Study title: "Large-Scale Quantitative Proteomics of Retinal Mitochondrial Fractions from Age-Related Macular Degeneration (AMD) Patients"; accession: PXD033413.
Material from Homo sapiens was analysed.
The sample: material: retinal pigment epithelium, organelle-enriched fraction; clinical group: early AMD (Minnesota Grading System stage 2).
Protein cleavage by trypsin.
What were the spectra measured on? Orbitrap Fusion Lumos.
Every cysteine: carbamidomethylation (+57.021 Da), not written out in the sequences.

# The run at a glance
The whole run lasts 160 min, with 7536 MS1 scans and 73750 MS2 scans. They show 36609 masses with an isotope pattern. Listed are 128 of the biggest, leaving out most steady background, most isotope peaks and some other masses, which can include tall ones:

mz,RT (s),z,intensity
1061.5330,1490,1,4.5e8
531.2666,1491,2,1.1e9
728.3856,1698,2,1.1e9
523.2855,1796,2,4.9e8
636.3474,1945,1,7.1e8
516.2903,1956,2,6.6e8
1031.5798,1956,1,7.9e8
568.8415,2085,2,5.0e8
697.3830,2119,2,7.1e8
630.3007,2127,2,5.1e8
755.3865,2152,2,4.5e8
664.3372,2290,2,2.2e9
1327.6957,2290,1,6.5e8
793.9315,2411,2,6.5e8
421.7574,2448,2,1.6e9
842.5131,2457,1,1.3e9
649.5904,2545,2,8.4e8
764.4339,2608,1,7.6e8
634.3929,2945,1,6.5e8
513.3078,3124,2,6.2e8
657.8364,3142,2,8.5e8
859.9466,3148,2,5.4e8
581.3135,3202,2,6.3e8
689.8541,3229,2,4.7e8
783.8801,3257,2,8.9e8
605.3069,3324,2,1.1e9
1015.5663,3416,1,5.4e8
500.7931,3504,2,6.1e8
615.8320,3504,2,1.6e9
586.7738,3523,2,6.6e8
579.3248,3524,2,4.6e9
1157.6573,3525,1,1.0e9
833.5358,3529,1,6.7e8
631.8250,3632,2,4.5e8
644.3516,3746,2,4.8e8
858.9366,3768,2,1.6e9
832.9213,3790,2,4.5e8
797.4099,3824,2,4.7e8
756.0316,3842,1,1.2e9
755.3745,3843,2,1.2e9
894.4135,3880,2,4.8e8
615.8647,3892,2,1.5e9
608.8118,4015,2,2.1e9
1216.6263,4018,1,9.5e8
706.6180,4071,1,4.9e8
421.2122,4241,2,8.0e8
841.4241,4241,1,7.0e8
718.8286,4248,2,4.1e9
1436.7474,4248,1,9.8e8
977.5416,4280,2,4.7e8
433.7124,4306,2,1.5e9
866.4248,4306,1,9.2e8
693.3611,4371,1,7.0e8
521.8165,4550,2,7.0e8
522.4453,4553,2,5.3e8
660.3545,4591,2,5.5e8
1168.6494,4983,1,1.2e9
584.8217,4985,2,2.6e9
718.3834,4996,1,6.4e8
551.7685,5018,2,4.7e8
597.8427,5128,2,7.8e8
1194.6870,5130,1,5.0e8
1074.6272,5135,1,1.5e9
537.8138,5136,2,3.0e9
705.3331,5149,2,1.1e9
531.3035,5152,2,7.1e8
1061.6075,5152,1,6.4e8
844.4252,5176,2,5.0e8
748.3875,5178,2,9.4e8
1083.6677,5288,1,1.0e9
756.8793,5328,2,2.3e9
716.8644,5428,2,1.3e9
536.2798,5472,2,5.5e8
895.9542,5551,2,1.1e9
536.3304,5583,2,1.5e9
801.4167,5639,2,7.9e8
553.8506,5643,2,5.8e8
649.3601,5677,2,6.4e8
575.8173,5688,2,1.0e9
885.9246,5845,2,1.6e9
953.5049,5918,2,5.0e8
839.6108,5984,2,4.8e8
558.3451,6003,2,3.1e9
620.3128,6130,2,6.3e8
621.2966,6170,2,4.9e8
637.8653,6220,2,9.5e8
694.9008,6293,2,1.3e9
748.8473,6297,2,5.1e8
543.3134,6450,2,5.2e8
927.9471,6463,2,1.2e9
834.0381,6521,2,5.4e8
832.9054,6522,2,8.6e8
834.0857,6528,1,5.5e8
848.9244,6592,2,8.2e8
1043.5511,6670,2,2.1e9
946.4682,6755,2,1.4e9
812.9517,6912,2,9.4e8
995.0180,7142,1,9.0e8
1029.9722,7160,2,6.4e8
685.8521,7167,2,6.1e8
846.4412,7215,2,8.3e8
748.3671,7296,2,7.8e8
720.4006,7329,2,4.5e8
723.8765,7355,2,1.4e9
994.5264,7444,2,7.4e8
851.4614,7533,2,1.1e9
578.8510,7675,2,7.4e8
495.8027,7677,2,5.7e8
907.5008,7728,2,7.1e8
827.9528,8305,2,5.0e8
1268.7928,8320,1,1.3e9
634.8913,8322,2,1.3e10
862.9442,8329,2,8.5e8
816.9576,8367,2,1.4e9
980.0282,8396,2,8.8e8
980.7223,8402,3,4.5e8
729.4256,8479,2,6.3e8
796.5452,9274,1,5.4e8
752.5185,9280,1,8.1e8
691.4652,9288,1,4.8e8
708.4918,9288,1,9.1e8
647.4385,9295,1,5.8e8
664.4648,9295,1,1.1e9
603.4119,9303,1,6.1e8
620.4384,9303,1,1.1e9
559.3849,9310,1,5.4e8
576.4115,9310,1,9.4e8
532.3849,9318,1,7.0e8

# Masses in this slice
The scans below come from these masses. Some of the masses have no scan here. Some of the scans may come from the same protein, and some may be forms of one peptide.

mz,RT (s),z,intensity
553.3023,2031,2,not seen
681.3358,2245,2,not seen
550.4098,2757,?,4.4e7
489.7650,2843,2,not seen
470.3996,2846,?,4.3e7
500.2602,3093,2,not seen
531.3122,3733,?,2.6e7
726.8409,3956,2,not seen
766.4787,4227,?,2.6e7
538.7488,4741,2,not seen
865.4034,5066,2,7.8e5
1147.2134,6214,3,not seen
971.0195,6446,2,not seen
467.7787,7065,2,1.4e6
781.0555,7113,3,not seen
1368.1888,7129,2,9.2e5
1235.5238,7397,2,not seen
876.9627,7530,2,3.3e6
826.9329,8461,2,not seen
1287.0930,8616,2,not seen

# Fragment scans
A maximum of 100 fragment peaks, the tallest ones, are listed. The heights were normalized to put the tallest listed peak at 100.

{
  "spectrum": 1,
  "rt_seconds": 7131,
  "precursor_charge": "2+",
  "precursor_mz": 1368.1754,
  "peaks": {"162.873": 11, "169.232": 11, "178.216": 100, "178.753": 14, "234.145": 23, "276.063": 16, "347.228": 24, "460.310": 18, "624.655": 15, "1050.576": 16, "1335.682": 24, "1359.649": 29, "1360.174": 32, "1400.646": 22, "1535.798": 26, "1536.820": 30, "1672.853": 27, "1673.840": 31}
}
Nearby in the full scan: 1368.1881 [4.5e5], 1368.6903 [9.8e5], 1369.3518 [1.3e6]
Candidate peptides: {"DCLQGFQLTHSLGGGTGSGMGTLLISK": "45%", "DCLQGFQLTHSLGGGTGSGMGTLLLSK": "45%"}
Source protein: Tubulin beta-4B chain (TUBB4B, P68371) (or a close relative)
Assigned peaks (first sequence):
y2	234.145
b2	276.063
y3	347.228
y4	460.310
y15	1335.682
p-17^2	1359.649
b12	1400.646
y17	1535.798
y18	1672.853

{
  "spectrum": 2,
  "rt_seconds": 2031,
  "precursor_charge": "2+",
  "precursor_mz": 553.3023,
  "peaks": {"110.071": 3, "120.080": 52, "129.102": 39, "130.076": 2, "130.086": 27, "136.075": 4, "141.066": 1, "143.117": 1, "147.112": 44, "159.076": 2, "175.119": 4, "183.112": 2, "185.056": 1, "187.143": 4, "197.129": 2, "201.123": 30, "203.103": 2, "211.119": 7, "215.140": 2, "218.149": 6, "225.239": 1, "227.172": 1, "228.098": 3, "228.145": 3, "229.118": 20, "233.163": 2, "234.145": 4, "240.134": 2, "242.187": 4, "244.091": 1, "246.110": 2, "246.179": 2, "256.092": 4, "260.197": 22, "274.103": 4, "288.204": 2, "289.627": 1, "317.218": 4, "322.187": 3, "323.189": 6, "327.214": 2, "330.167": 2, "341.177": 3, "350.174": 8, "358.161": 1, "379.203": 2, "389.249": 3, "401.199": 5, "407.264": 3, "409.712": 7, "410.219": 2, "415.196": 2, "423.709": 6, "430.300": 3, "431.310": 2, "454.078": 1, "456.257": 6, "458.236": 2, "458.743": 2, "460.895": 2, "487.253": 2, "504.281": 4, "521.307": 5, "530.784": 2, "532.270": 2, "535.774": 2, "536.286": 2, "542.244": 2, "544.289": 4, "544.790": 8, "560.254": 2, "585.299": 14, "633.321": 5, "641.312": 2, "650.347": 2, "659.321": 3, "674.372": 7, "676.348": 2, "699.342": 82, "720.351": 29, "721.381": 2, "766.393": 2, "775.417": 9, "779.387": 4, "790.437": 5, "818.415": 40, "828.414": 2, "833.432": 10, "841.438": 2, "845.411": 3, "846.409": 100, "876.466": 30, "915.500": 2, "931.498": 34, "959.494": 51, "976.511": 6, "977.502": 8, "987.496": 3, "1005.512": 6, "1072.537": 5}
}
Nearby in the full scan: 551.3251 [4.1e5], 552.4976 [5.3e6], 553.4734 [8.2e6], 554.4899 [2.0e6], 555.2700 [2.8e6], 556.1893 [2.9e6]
Candidate peptides: {"ARVEENFLK": "99%"}
Source protein: PAT complex subunit CCDC47 (CCDC47, Q96A33)
Assigned peaks:
immonium F	120.080
y1-18	129.102
y1-17	130.086
y1	147.112
b2-17	211.119
b2	228.145
y2-18	242.187
int(EN)	244.091
y2	260.197
b3	327.214
b6^2	350.174
int(VEE)	358.161
y3	407.264
b7-17^2	415.196
b7^2	423.709
b4	456.257
y4-17	504.281
y4	521.307
p-17^2	544.790
b5	585.299
y5-17	633.321
y5	650.347
b6	699.342
y6	779.387
a7	818.415
b7	846.409
a8	931.498
b8	959.494
Further peaks fit a co-eluting peptide: VETTEDLVAK [z=2] - y2 218.149, b2 229.118, y3 317.218, b3 330.167, y4 430.300, b5 560.254, y6 674.372, y7 775.417, y8 876.466, y9 1005.512

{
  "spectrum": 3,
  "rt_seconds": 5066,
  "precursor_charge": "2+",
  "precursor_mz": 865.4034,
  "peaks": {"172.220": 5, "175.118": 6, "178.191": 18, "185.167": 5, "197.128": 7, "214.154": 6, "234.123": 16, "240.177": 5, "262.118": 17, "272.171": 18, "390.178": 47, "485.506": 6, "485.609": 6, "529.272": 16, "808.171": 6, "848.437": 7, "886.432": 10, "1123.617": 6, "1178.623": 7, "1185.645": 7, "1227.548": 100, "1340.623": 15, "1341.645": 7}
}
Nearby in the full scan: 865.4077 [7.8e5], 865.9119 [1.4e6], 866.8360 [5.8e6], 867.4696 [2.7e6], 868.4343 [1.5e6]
Candidate peptides: {"NFQLPEDLEDQEPR": "99%"}
Source protein: Nucleoredoxin-like protein 1 (NXNL1, Q96CM4)
Assigned peaks:
y1	175.118
a2	234.123
b2	262.118
y2	272.171
b3	390.178
y4	529.272
y7	886.432
y10	1227.548
y11	1340.623

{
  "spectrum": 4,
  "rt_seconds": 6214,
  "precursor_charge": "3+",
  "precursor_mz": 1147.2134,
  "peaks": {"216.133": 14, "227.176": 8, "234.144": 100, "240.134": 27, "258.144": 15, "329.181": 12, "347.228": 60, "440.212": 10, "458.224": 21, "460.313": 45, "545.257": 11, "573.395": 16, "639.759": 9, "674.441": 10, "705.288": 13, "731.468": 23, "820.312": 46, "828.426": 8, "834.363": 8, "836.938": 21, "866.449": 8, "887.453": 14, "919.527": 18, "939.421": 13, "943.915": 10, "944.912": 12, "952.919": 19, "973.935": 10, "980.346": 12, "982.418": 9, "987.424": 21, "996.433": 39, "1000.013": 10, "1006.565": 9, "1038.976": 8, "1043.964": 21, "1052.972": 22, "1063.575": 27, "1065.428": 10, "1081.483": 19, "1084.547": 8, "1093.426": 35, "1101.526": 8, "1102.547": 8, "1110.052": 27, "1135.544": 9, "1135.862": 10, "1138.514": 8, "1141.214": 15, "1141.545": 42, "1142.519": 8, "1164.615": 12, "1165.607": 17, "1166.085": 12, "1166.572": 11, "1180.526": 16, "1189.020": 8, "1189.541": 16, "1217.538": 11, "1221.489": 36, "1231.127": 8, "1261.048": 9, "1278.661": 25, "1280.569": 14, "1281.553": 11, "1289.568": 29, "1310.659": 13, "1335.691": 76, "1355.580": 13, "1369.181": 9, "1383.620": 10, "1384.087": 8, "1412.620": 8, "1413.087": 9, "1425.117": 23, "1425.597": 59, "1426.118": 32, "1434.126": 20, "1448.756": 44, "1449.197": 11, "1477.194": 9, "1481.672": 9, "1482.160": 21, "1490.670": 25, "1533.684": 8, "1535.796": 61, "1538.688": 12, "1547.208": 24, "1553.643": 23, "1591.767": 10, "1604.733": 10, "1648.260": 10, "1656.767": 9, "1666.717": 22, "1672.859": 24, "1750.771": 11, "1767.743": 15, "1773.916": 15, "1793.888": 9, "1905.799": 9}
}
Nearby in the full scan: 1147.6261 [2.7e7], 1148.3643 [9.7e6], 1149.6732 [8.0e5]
Candidate peptides: {"KEAESCDCLQGFQLTHSLGGGTGSGMGTLLISK": "70%", "KEAESCDCLQGFQLTHSLGGGTGSGMGTLLLSK": "30%"}
Source protein: Tubulin beta-4B chain (TUBB4B, P68371) (or a close relative)
Assigned peaks (first sequence):
y2-18	216.133
int(LL)	227.176
y2	234.144
b2-18	240.134
b2	258.144
b3	329.181
y3	347.228
b4-18	440.212
b4	458.224
y4	460.313
b5	545.257
y5	573.395
b11^2	639.759
y6	674.441
b6	705.288
y7	731.468
b7	820.312
y18-17^2	828.426
y18^2	836.938
y19^2	887.453
y9	919.527
b16-18^2	943.915
b16^2	952.919
b8	980.346
b17-18^2	987.424
b17^2	996.433
y10	1006.565
b18-18^2	1043.964
b18^2	1052.972
y11	1063.575
a9	1065.428
b19^2	1081.483
b9	1093.426
b21^2	1138.514
p-18^3	1141.214
p-17^3	1141.545
y12	1164.615
y24-17^2	1165.607
b22-17^2	1180.526
b22^2	1189.020
b23^2	1217.538
b10	1221.489
b24^2	1261.048
y14	1278.661
b25-18^2	1280.569
b25^2	1289.568
y26^2	1310.659
y15	1335.691
b27^2	1383.620
b28-18^2	1425.117
b12	1425.597
b28^2	1434.126
y16	1448.756
b29-18^2	1481.672
b29-17^2	1482.160
b29^2	1490.670
y17	1535.796
b30-17^2	1538.688
b30^2	1547.208
b13	1553.643
y31^2	1591.767
b14	1666.717
y18	1672.859
b15	1767.743
y19	1773.916

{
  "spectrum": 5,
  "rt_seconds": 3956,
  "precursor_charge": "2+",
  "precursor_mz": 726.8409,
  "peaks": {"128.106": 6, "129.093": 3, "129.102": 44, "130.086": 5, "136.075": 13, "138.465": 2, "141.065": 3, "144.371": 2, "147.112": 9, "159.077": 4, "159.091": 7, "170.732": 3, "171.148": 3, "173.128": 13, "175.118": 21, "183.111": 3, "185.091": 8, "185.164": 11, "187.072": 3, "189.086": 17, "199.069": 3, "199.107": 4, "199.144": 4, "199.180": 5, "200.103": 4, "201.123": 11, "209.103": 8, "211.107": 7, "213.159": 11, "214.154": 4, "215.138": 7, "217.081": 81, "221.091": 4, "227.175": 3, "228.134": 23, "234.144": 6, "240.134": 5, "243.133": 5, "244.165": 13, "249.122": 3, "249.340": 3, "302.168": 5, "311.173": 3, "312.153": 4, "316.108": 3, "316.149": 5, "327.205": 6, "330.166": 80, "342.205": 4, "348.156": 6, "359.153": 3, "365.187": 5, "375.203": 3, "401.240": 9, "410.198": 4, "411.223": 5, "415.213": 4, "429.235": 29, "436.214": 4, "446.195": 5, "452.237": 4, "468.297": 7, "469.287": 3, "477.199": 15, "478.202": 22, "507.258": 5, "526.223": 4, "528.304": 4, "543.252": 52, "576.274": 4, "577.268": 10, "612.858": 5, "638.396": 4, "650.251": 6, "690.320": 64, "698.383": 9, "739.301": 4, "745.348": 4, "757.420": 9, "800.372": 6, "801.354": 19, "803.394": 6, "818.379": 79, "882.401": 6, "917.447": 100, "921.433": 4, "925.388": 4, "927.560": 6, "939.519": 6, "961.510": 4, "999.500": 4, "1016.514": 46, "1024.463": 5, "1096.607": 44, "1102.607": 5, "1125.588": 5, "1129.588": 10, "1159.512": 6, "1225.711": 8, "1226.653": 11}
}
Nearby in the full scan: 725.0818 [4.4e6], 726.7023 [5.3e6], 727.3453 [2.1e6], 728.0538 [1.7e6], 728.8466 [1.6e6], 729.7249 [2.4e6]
Candidate peptides: unknown

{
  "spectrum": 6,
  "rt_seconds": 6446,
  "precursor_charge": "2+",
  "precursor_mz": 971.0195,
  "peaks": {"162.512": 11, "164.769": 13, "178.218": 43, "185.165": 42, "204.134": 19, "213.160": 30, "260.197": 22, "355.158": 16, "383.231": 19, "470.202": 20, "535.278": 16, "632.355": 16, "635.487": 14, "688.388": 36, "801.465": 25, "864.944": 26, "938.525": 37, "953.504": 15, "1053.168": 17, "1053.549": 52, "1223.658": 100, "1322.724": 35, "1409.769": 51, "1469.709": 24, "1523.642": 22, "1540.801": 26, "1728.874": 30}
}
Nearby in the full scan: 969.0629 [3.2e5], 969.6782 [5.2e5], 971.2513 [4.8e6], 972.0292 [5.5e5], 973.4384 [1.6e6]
Candidate peptides: {"VISTMSVGIDHLALDEIK": "99%"}
Source protein: Glyoxylate reductase/hydroxypyruvate reductase (GRHPR, Q9UBQ7)
Assigned peaks:
a2	185.165
b2	213.160
y2	260.197
b4-18	383.231
y6	688.388
y7	801.465
y16^2	864.944
y8	938.525
y9	1053.549
y11	1223.658
y12	1322.724
y13	1409.769
y14	1540.801
y16	1728.874

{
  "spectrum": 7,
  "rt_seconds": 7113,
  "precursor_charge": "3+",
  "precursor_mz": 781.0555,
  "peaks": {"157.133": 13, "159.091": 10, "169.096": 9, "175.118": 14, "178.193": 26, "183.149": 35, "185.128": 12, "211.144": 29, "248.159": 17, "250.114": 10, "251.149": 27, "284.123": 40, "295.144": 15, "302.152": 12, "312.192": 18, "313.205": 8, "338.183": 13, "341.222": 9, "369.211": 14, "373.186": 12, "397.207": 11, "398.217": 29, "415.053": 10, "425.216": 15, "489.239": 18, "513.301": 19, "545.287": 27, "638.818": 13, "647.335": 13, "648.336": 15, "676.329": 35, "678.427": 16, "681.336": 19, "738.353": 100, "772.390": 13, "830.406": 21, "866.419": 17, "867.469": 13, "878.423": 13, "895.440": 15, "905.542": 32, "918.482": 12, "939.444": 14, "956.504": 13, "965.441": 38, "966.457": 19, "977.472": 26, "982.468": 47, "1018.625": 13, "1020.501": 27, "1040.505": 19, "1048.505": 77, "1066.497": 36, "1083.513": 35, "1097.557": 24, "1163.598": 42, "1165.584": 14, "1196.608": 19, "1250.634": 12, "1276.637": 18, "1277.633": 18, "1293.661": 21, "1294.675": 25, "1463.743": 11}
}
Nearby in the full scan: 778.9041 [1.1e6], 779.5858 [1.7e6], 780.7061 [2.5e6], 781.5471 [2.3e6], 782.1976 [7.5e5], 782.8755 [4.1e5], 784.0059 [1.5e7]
Candidate peptides: {"LHFFMPGFAPLTSR(cit)GSQQYR": "90%"}
Source protein: Tubulin beta-4B chain (TUBB4B, P68371) (or a close relative)
Assigned peaks:
int(AP)	169.096
y1	175.118
int(PL-28)	183.149
int(PL)	211.144
b2	251.149
int(FF)	295.144
int(PGF)	302.152
int(PLT)	312.192
y2	338.183
int(PGFA)	373.186
b3	398.217
b8^2	489.239
b4	545.287
y11-17^2	638.818
y11^2	647.335
a5	648.336
b5	676.329
y5	681.336
y6	738.353
b7	830.406
y7-17	878.423
y7	895.440
y8-17	965.441
b8	977.472
y8	982.468
b9	1048.505
y9-17	1066.497
y9	1083.513
y10	1196.608
y11-17	1276.637
y11-17 M+1	1277.633
y11	1293.661
y11 M+1	1294.675

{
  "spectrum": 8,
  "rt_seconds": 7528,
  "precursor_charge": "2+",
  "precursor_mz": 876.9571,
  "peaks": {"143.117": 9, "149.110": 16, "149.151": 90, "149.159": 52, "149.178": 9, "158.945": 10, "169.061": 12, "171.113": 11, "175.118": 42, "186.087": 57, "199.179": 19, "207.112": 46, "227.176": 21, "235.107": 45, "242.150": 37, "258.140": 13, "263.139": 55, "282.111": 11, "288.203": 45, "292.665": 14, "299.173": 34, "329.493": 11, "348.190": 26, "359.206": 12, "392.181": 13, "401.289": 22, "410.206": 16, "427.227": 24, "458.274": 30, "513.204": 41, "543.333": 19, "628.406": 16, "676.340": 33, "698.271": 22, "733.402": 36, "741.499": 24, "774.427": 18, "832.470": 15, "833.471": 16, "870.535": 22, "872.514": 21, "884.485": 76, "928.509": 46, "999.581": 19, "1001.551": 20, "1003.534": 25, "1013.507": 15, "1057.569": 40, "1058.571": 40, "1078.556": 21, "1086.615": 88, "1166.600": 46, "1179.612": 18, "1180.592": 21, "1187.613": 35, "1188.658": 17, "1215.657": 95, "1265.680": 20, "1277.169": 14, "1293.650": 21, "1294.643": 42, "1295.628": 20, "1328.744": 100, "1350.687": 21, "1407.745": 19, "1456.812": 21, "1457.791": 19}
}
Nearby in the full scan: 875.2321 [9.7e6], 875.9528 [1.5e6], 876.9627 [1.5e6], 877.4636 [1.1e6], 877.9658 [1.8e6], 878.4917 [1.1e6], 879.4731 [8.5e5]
Candidate peptides: {"SFLLNTNMVFQPSVR": "90%"}
Source protein: FHF complex subunit HOOK-interacting protein 1A (FHIP1A, Q05DH4)
Assigned peaks:
y1	175.118
a2	207.112
b2	235.107
b3	348.190
y4	458.274
y6	733.402
y7	832.470
y7 M+1	833.471
b11	1295.628

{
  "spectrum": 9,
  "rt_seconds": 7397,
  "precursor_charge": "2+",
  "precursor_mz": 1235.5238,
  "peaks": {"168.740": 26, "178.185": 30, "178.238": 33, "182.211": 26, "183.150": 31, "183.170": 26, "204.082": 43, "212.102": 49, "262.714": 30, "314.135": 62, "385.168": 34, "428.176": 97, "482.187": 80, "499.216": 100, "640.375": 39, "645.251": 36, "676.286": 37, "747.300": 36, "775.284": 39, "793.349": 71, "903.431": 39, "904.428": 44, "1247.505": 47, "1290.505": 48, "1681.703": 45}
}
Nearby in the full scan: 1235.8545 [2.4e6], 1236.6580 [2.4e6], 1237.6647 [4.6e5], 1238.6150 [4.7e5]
Candidate peptides: {"NPTDAYQLNYDMHNPFDICAA": "90%"}
Source protein: Coatomer subunit alpha (COPA, P53621)
Assigned peaks:
b2	212.102
int(PTD)	314.135
int(PTDA)	385.168
b4	428.176
b5-17	482.187
b5	499.216
b6-17	645.251
y7	793.349
b8	903.431
b8 M+1	904.428
y11	1290.505

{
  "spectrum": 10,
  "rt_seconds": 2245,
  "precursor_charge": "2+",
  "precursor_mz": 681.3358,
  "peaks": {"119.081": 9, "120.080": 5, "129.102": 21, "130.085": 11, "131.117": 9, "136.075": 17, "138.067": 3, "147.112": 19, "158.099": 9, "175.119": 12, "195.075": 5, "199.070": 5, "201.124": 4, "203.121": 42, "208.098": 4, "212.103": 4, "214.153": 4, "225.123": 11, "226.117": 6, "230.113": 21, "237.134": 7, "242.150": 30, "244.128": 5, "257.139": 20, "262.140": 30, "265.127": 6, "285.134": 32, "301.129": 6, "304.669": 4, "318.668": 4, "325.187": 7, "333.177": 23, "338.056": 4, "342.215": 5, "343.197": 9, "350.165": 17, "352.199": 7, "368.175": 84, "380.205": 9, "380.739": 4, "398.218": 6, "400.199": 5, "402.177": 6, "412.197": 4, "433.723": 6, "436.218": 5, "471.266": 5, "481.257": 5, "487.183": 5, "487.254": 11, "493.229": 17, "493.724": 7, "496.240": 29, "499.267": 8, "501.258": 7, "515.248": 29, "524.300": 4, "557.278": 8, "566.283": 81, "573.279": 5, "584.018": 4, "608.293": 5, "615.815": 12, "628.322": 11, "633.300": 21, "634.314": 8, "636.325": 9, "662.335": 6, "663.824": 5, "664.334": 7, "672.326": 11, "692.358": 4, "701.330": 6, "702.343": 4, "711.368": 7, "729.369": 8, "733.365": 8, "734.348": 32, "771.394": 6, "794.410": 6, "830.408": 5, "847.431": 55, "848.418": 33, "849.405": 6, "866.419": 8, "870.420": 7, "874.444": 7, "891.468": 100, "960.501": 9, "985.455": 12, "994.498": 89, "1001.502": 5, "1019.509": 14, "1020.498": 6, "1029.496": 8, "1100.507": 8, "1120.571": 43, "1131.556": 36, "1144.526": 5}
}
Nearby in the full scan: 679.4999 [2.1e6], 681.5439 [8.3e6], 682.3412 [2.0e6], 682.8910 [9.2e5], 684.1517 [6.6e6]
Candidate peptides: {"MVHFLTHYADK": "99%"}
Source protein: PAT complex subunit CCDC47 (CCDC47, Q96A33)
Assigned peaks:
immonium F	120.080
y1-18	129.102
y1-17	130.085
immonium Y	136.075
y1	147.112
a2	203.121
int(VH)	237.134
y2-18	244.128
int(HF-28)	257.139
y2	262.140
int(HF)	285.134
int(HY)	301.129
y3	333.177
b3-18	350.165
int(LTH)	352.199
b3	368.175
int(HFL)	398.218
int(THY)	402.177
b7^2	433.723
y4	496.240
int(HFLT)	499.267
b4	515.248
y9-18^2	557.278
y9^2	566.283
b10^2	608.293
y10^2	615.815
b5	628.322
y5	633.300
p-18^2	672.326
b6-18	711.368
b6	729.369
y6	734.348
y7-17	830.408
y7	847.431
b7-18	848.418
y8	994.498
a8	1001.502
b8	1029.496
y9	1131.556
Further peaks fit a co-eluting peptide: IQTQPGYANTLR [z=2] - y1 175.119, b2 242.150, b3 343.197, y7 794.410, y8 891.468, y10 1120.571

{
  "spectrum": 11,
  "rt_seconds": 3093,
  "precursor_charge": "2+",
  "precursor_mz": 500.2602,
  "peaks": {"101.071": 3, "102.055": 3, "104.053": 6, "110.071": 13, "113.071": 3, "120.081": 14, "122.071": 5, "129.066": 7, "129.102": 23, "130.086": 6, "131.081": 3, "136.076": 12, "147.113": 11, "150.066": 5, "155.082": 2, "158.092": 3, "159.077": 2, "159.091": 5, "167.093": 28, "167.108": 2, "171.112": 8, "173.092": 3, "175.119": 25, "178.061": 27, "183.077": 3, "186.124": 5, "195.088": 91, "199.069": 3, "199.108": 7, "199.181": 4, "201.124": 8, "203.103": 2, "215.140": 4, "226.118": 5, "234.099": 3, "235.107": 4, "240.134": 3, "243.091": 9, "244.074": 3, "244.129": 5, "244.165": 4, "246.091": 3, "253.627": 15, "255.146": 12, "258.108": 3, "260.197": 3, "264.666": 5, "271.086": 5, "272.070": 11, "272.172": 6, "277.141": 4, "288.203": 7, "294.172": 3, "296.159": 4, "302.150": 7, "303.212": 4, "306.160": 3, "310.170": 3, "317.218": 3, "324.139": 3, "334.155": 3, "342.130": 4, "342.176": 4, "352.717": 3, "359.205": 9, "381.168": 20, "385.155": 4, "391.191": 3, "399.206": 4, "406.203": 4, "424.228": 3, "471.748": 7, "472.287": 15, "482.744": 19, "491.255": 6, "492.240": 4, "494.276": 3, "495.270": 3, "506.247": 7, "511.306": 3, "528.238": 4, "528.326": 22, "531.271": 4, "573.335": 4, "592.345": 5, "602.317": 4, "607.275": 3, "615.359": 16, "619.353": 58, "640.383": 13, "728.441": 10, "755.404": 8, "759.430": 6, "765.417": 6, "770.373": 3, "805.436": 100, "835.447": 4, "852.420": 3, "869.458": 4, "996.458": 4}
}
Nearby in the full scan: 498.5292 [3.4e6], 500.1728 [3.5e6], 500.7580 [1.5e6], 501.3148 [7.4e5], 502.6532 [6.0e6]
Candidate peptides: {"GHWFLSPR": "99%"}
Source protein: Phytanoyl-CoA hydroxylase-interacting protein-like (PHYHIPL, Q96FC7) (or a close relative)
Assigned peaks:
immonium H	110.071
immonium F	120.081
y1-17	158.092
immonium W	159.091
a2	167.093
y1	175.119
b2	195.088
int(LS)	201.124
y2-17	255.146
y2	272.172
int(WF-28)	306.160
int(WF)	334.155
y3-17	342.176
y3	359.205
b3	381.168
y7^2	471.748
y4	472.287
p-18^2	491.255
b4	528.238
y5	619.353
y6	805.436

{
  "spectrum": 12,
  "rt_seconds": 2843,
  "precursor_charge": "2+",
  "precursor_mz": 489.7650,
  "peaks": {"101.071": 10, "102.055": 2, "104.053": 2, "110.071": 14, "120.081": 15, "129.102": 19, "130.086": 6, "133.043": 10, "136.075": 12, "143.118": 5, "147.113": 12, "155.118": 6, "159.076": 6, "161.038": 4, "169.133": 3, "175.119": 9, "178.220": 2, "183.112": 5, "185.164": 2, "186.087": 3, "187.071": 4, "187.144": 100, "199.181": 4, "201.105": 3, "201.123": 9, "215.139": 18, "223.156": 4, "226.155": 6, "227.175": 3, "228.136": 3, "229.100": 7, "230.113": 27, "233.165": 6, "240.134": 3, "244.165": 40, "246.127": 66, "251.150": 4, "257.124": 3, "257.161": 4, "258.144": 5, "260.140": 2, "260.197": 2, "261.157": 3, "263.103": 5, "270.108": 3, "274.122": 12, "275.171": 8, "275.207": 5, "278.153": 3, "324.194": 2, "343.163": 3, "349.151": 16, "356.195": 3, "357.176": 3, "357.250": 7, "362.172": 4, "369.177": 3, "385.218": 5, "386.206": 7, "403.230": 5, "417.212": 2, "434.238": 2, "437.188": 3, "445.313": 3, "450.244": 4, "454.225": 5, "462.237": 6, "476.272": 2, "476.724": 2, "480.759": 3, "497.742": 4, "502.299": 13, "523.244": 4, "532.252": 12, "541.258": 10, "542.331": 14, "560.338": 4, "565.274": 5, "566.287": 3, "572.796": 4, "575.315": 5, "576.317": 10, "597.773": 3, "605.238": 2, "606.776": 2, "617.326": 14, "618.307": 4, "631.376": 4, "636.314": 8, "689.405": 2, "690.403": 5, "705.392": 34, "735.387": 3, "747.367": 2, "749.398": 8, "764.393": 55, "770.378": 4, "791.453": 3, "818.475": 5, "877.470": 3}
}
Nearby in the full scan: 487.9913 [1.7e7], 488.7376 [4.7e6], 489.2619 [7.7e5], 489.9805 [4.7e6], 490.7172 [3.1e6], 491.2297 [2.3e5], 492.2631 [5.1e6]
Candidate peptides: {"TLFDVQQK": "99%"}
Source protein: Coatomer subunit alpha (COPA, P53621)
Assigned peaks:
immonium Q	101.071
immonium F	120.081
y1-18	129.102
y1-17	130.086
y1	147.113
a2	187.144
b2	215.139
y2-18	257.161
y2-17	258.144
y2	275.171
int(DVQ)	343.163
int(VQQ)	356.195
int(FDV)	362.172
y3-18	385.218
y3-17	386.206
y3	403.230
p-18^2	480.759
y4	502.299
y5	617.326
y6-17	747.367
y6	764.393
y7	877.470

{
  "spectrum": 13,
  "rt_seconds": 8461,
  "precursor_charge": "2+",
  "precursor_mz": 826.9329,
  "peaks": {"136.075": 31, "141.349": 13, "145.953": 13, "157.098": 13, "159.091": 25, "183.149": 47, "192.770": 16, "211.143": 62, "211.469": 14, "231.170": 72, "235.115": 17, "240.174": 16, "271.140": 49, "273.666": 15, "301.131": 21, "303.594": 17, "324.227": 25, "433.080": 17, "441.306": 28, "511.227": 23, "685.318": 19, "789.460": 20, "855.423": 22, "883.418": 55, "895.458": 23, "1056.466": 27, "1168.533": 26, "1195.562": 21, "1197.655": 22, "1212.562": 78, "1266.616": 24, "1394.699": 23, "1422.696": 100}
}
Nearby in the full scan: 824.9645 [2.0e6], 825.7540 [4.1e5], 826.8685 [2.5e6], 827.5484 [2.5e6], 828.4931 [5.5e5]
Candidate peptides: {"GVNWAAFHPTMPLIV": "85%"}
Source protein: Coatomer subunit alpha (COPA, P53621)
Assigned peaks:
b2	157.098
immonium W	159.091
int(PL-28)	183.149
int(PL)	211.143
y2	231.170
b3	271.140
int(NW)	301.131
int(PLI)	324.227
y4	441.306
b5-17	511.227
a8	855.423
b8	883.418
b11	1212.562
a13	1394.699
b13	1422.696

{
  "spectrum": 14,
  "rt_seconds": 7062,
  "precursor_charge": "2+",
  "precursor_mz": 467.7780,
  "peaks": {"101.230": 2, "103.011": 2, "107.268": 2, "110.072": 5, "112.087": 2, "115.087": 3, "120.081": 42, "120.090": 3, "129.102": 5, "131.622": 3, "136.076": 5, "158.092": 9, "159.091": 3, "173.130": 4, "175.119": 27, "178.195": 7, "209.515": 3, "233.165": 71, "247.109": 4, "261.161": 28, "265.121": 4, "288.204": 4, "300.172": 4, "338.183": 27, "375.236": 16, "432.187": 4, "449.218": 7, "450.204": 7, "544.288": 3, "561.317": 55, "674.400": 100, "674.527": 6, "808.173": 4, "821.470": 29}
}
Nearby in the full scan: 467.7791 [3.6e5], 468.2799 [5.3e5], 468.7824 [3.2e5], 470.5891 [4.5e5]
Candidate peptides: {"LFLWSLR": "85%", "IFLWSLR": "15%"}
Source protein: FHF complex subunit HOOK-interacting protein 1A (FHIP1A, Q05DH4) (or a close relative)
Assigned peaks (first sequence):
immonium R-17	112.087
immonium F	120.081
y1-17	158.092
immonium W	159.091
y1	175.119
a2	233.165
b2	261.161
y2	288.204
int(LW)	300.172
y3	375.236
y4-17	544.288
y4	561.317
y5	674.400
y6	821.470

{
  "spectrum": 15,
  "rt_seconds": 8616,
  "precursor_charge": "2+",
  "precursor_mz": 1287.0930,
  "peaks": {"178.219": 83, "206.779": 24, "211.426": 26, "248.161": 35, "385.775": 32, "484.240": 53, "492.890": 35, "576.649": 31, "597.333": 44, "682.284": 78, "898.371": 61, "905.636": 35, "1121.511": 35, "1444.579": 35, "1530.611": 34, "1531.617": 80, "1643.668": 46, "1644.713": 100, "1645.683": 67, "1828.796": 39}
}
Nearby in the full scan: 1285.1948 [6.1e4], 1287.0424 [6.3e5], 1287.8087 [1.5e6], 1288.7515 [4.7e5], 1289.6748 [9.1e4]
Candidate peptides: {"YGLPDSLAILSEMGEVTDGMMDTK": "60%"}
Source protein: PAT complex subunit CCDC47 (CCDC47, Q96A33), if the peptide is right
Assigned peaks:
y2	248.161
int(PDSLA)	484.240
y6	682.284
y8	898.371
y14	1530.611
y15	1643.668

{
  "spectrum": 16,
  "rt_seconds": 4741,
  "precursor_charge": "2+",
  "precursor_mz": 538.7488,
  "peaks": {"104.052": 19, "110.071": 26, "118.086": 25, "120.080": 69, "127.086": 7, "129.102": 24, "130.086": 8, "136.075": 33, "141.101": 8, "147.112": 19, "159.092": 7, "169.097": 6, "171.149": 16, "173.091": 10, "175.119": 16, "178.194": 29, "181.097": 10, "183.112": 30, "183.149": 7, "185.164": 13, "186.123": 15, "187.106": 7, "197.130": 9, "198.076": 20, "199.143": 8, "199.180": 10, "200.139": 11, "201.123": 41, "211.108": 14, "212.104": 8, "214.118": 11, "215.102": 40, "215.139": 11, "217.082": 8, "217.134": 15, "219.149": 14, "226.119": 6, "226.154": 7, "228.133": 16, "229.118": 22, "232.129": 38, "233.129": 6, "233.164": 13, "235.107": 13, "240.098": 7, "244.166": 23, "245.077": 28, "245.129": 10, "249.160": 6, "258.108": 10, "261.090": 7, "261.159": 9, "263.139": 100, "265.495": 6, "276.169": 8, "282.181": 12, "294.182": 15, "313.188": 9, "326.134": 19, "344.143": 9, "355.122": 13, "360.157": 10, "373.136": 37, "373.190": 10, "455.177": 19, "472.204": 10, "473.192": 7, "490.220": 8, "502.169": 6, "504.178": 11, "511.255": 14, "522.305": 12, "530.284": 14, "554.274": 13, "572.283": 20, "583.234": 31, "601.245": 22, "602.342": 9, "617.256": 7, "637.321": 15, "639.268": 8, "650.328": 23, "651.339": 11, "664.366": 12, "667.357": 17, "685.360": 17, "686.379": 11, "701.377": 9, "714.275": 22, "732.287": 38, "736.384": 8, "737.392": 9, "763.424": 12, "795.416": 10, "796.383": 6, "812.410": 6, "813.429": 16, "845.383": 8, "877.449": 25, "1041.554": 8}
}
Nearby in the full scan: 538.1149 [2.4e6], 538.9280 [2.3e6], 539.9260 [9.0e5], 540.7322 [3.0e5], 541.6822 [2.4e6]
Candidate peptides: {"EVDEQMLNV": "99%"}
Source protein: Tubulin beta-4B chain (TUBB4B, P68371) (or a close relative)
Assigned peaks:
immonium M	104.052
y1	118.086
a2	201.123
b2-18	211.108
y2-18	214.118
y2-17	215.102
b2	229.118
y2	232.129
y2 M+1	233.129
b3-18	326.134
b3	344.143
int(DEQ-18)	355.122
int(DEQ)	373.136
int(QML)	373.190
b4-18	455.177
int(VDEQ)	472.204
b4	473.192
int(DEQM)	504.178
b5-18	583.234
b5	601.245
b6-18	714.275
b6	732.287
b7	845.383

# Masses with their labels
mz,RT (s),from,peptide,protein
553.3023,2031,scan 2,ARVEENFLK,CCDC47
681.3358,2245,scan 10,MVHFLTHYADK,CCDC47
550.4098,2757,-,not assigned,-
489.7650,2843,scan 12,TLFDVQQK,COPA
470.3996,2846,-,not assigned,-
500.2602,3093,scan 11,GHWFLSPR,PHYHIPL (or a close relative)
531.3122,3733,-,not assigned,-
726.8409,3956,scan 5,not assigned,-
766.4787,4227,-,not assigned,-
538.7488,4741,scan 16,EVDEQMLNV,TUBB4B (or a close relative)
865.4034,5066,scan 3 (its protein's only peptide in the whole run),NFQLPEDLEDQEPR,NXNL1 (rests on one peptide)
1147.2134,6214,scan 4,KEAESCDCLQGFQLTHSLGGGTGSGMGTLLISK (I or L uncertain),TUBB4B (or a close relative)
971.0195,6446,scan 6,VISTMSVGIDHLALDEIK,GRHPR
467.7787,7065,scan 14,LFLWSLR,FHIP1A (or a close relative)
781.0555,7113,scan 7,LHFFMPGFAPLTSR(cit)GSQQYR,TUBB4B (or a close relative)
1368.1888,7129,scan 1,DCLQGFQLTHSLGGGTGSGMGTLLISK (I or L uncertain),TUBB4B (or a close relative)
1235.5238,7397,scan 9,NPTDAYQLNYDMHNPFDICAA,COPA
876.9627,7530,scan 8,SFLLNTNMVFQPSVR,FHIP1A
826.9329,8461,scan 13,GVNWAAFHPTMPLIV,COPA
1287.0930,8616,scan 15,YGLPDSLAILSEMGEVTDGMMDTK (uncertain),"CCDC47, if the peptide is right"

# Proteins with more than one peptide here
- Scans 1, 4, 7 and 16: 4 peptides of Tubulin beta-4B chain (TUBB4B, P68371). These scans cover residues 122-154, 263-282 and 325-333 of its 445 residues. Each could also come from a close relative.
- Scans 2 and 10: 2 peptides of PAT complex subunit CCDC47 (CCDC47, Q96A33). These scans cover residues 317-327 and 411-419 of its 483 residues. Scan 15 may belong here too.
- Scans 8 and 14: 2 peptides of FHF complex subunit HOOK-interacting protein 1A (FHIP1A, Q05DH4). These scans cover residues 101-107 and 892-906 of its 1040 residues. 1 of the peptides could also come from a close relative.
- Scans 9, 12 and 13: 3 peptides of Coatomer subunit alpha (COPA, P53621). These scans cover residues 207-221, 473-480 and 1151-1171 of its 1224 residues.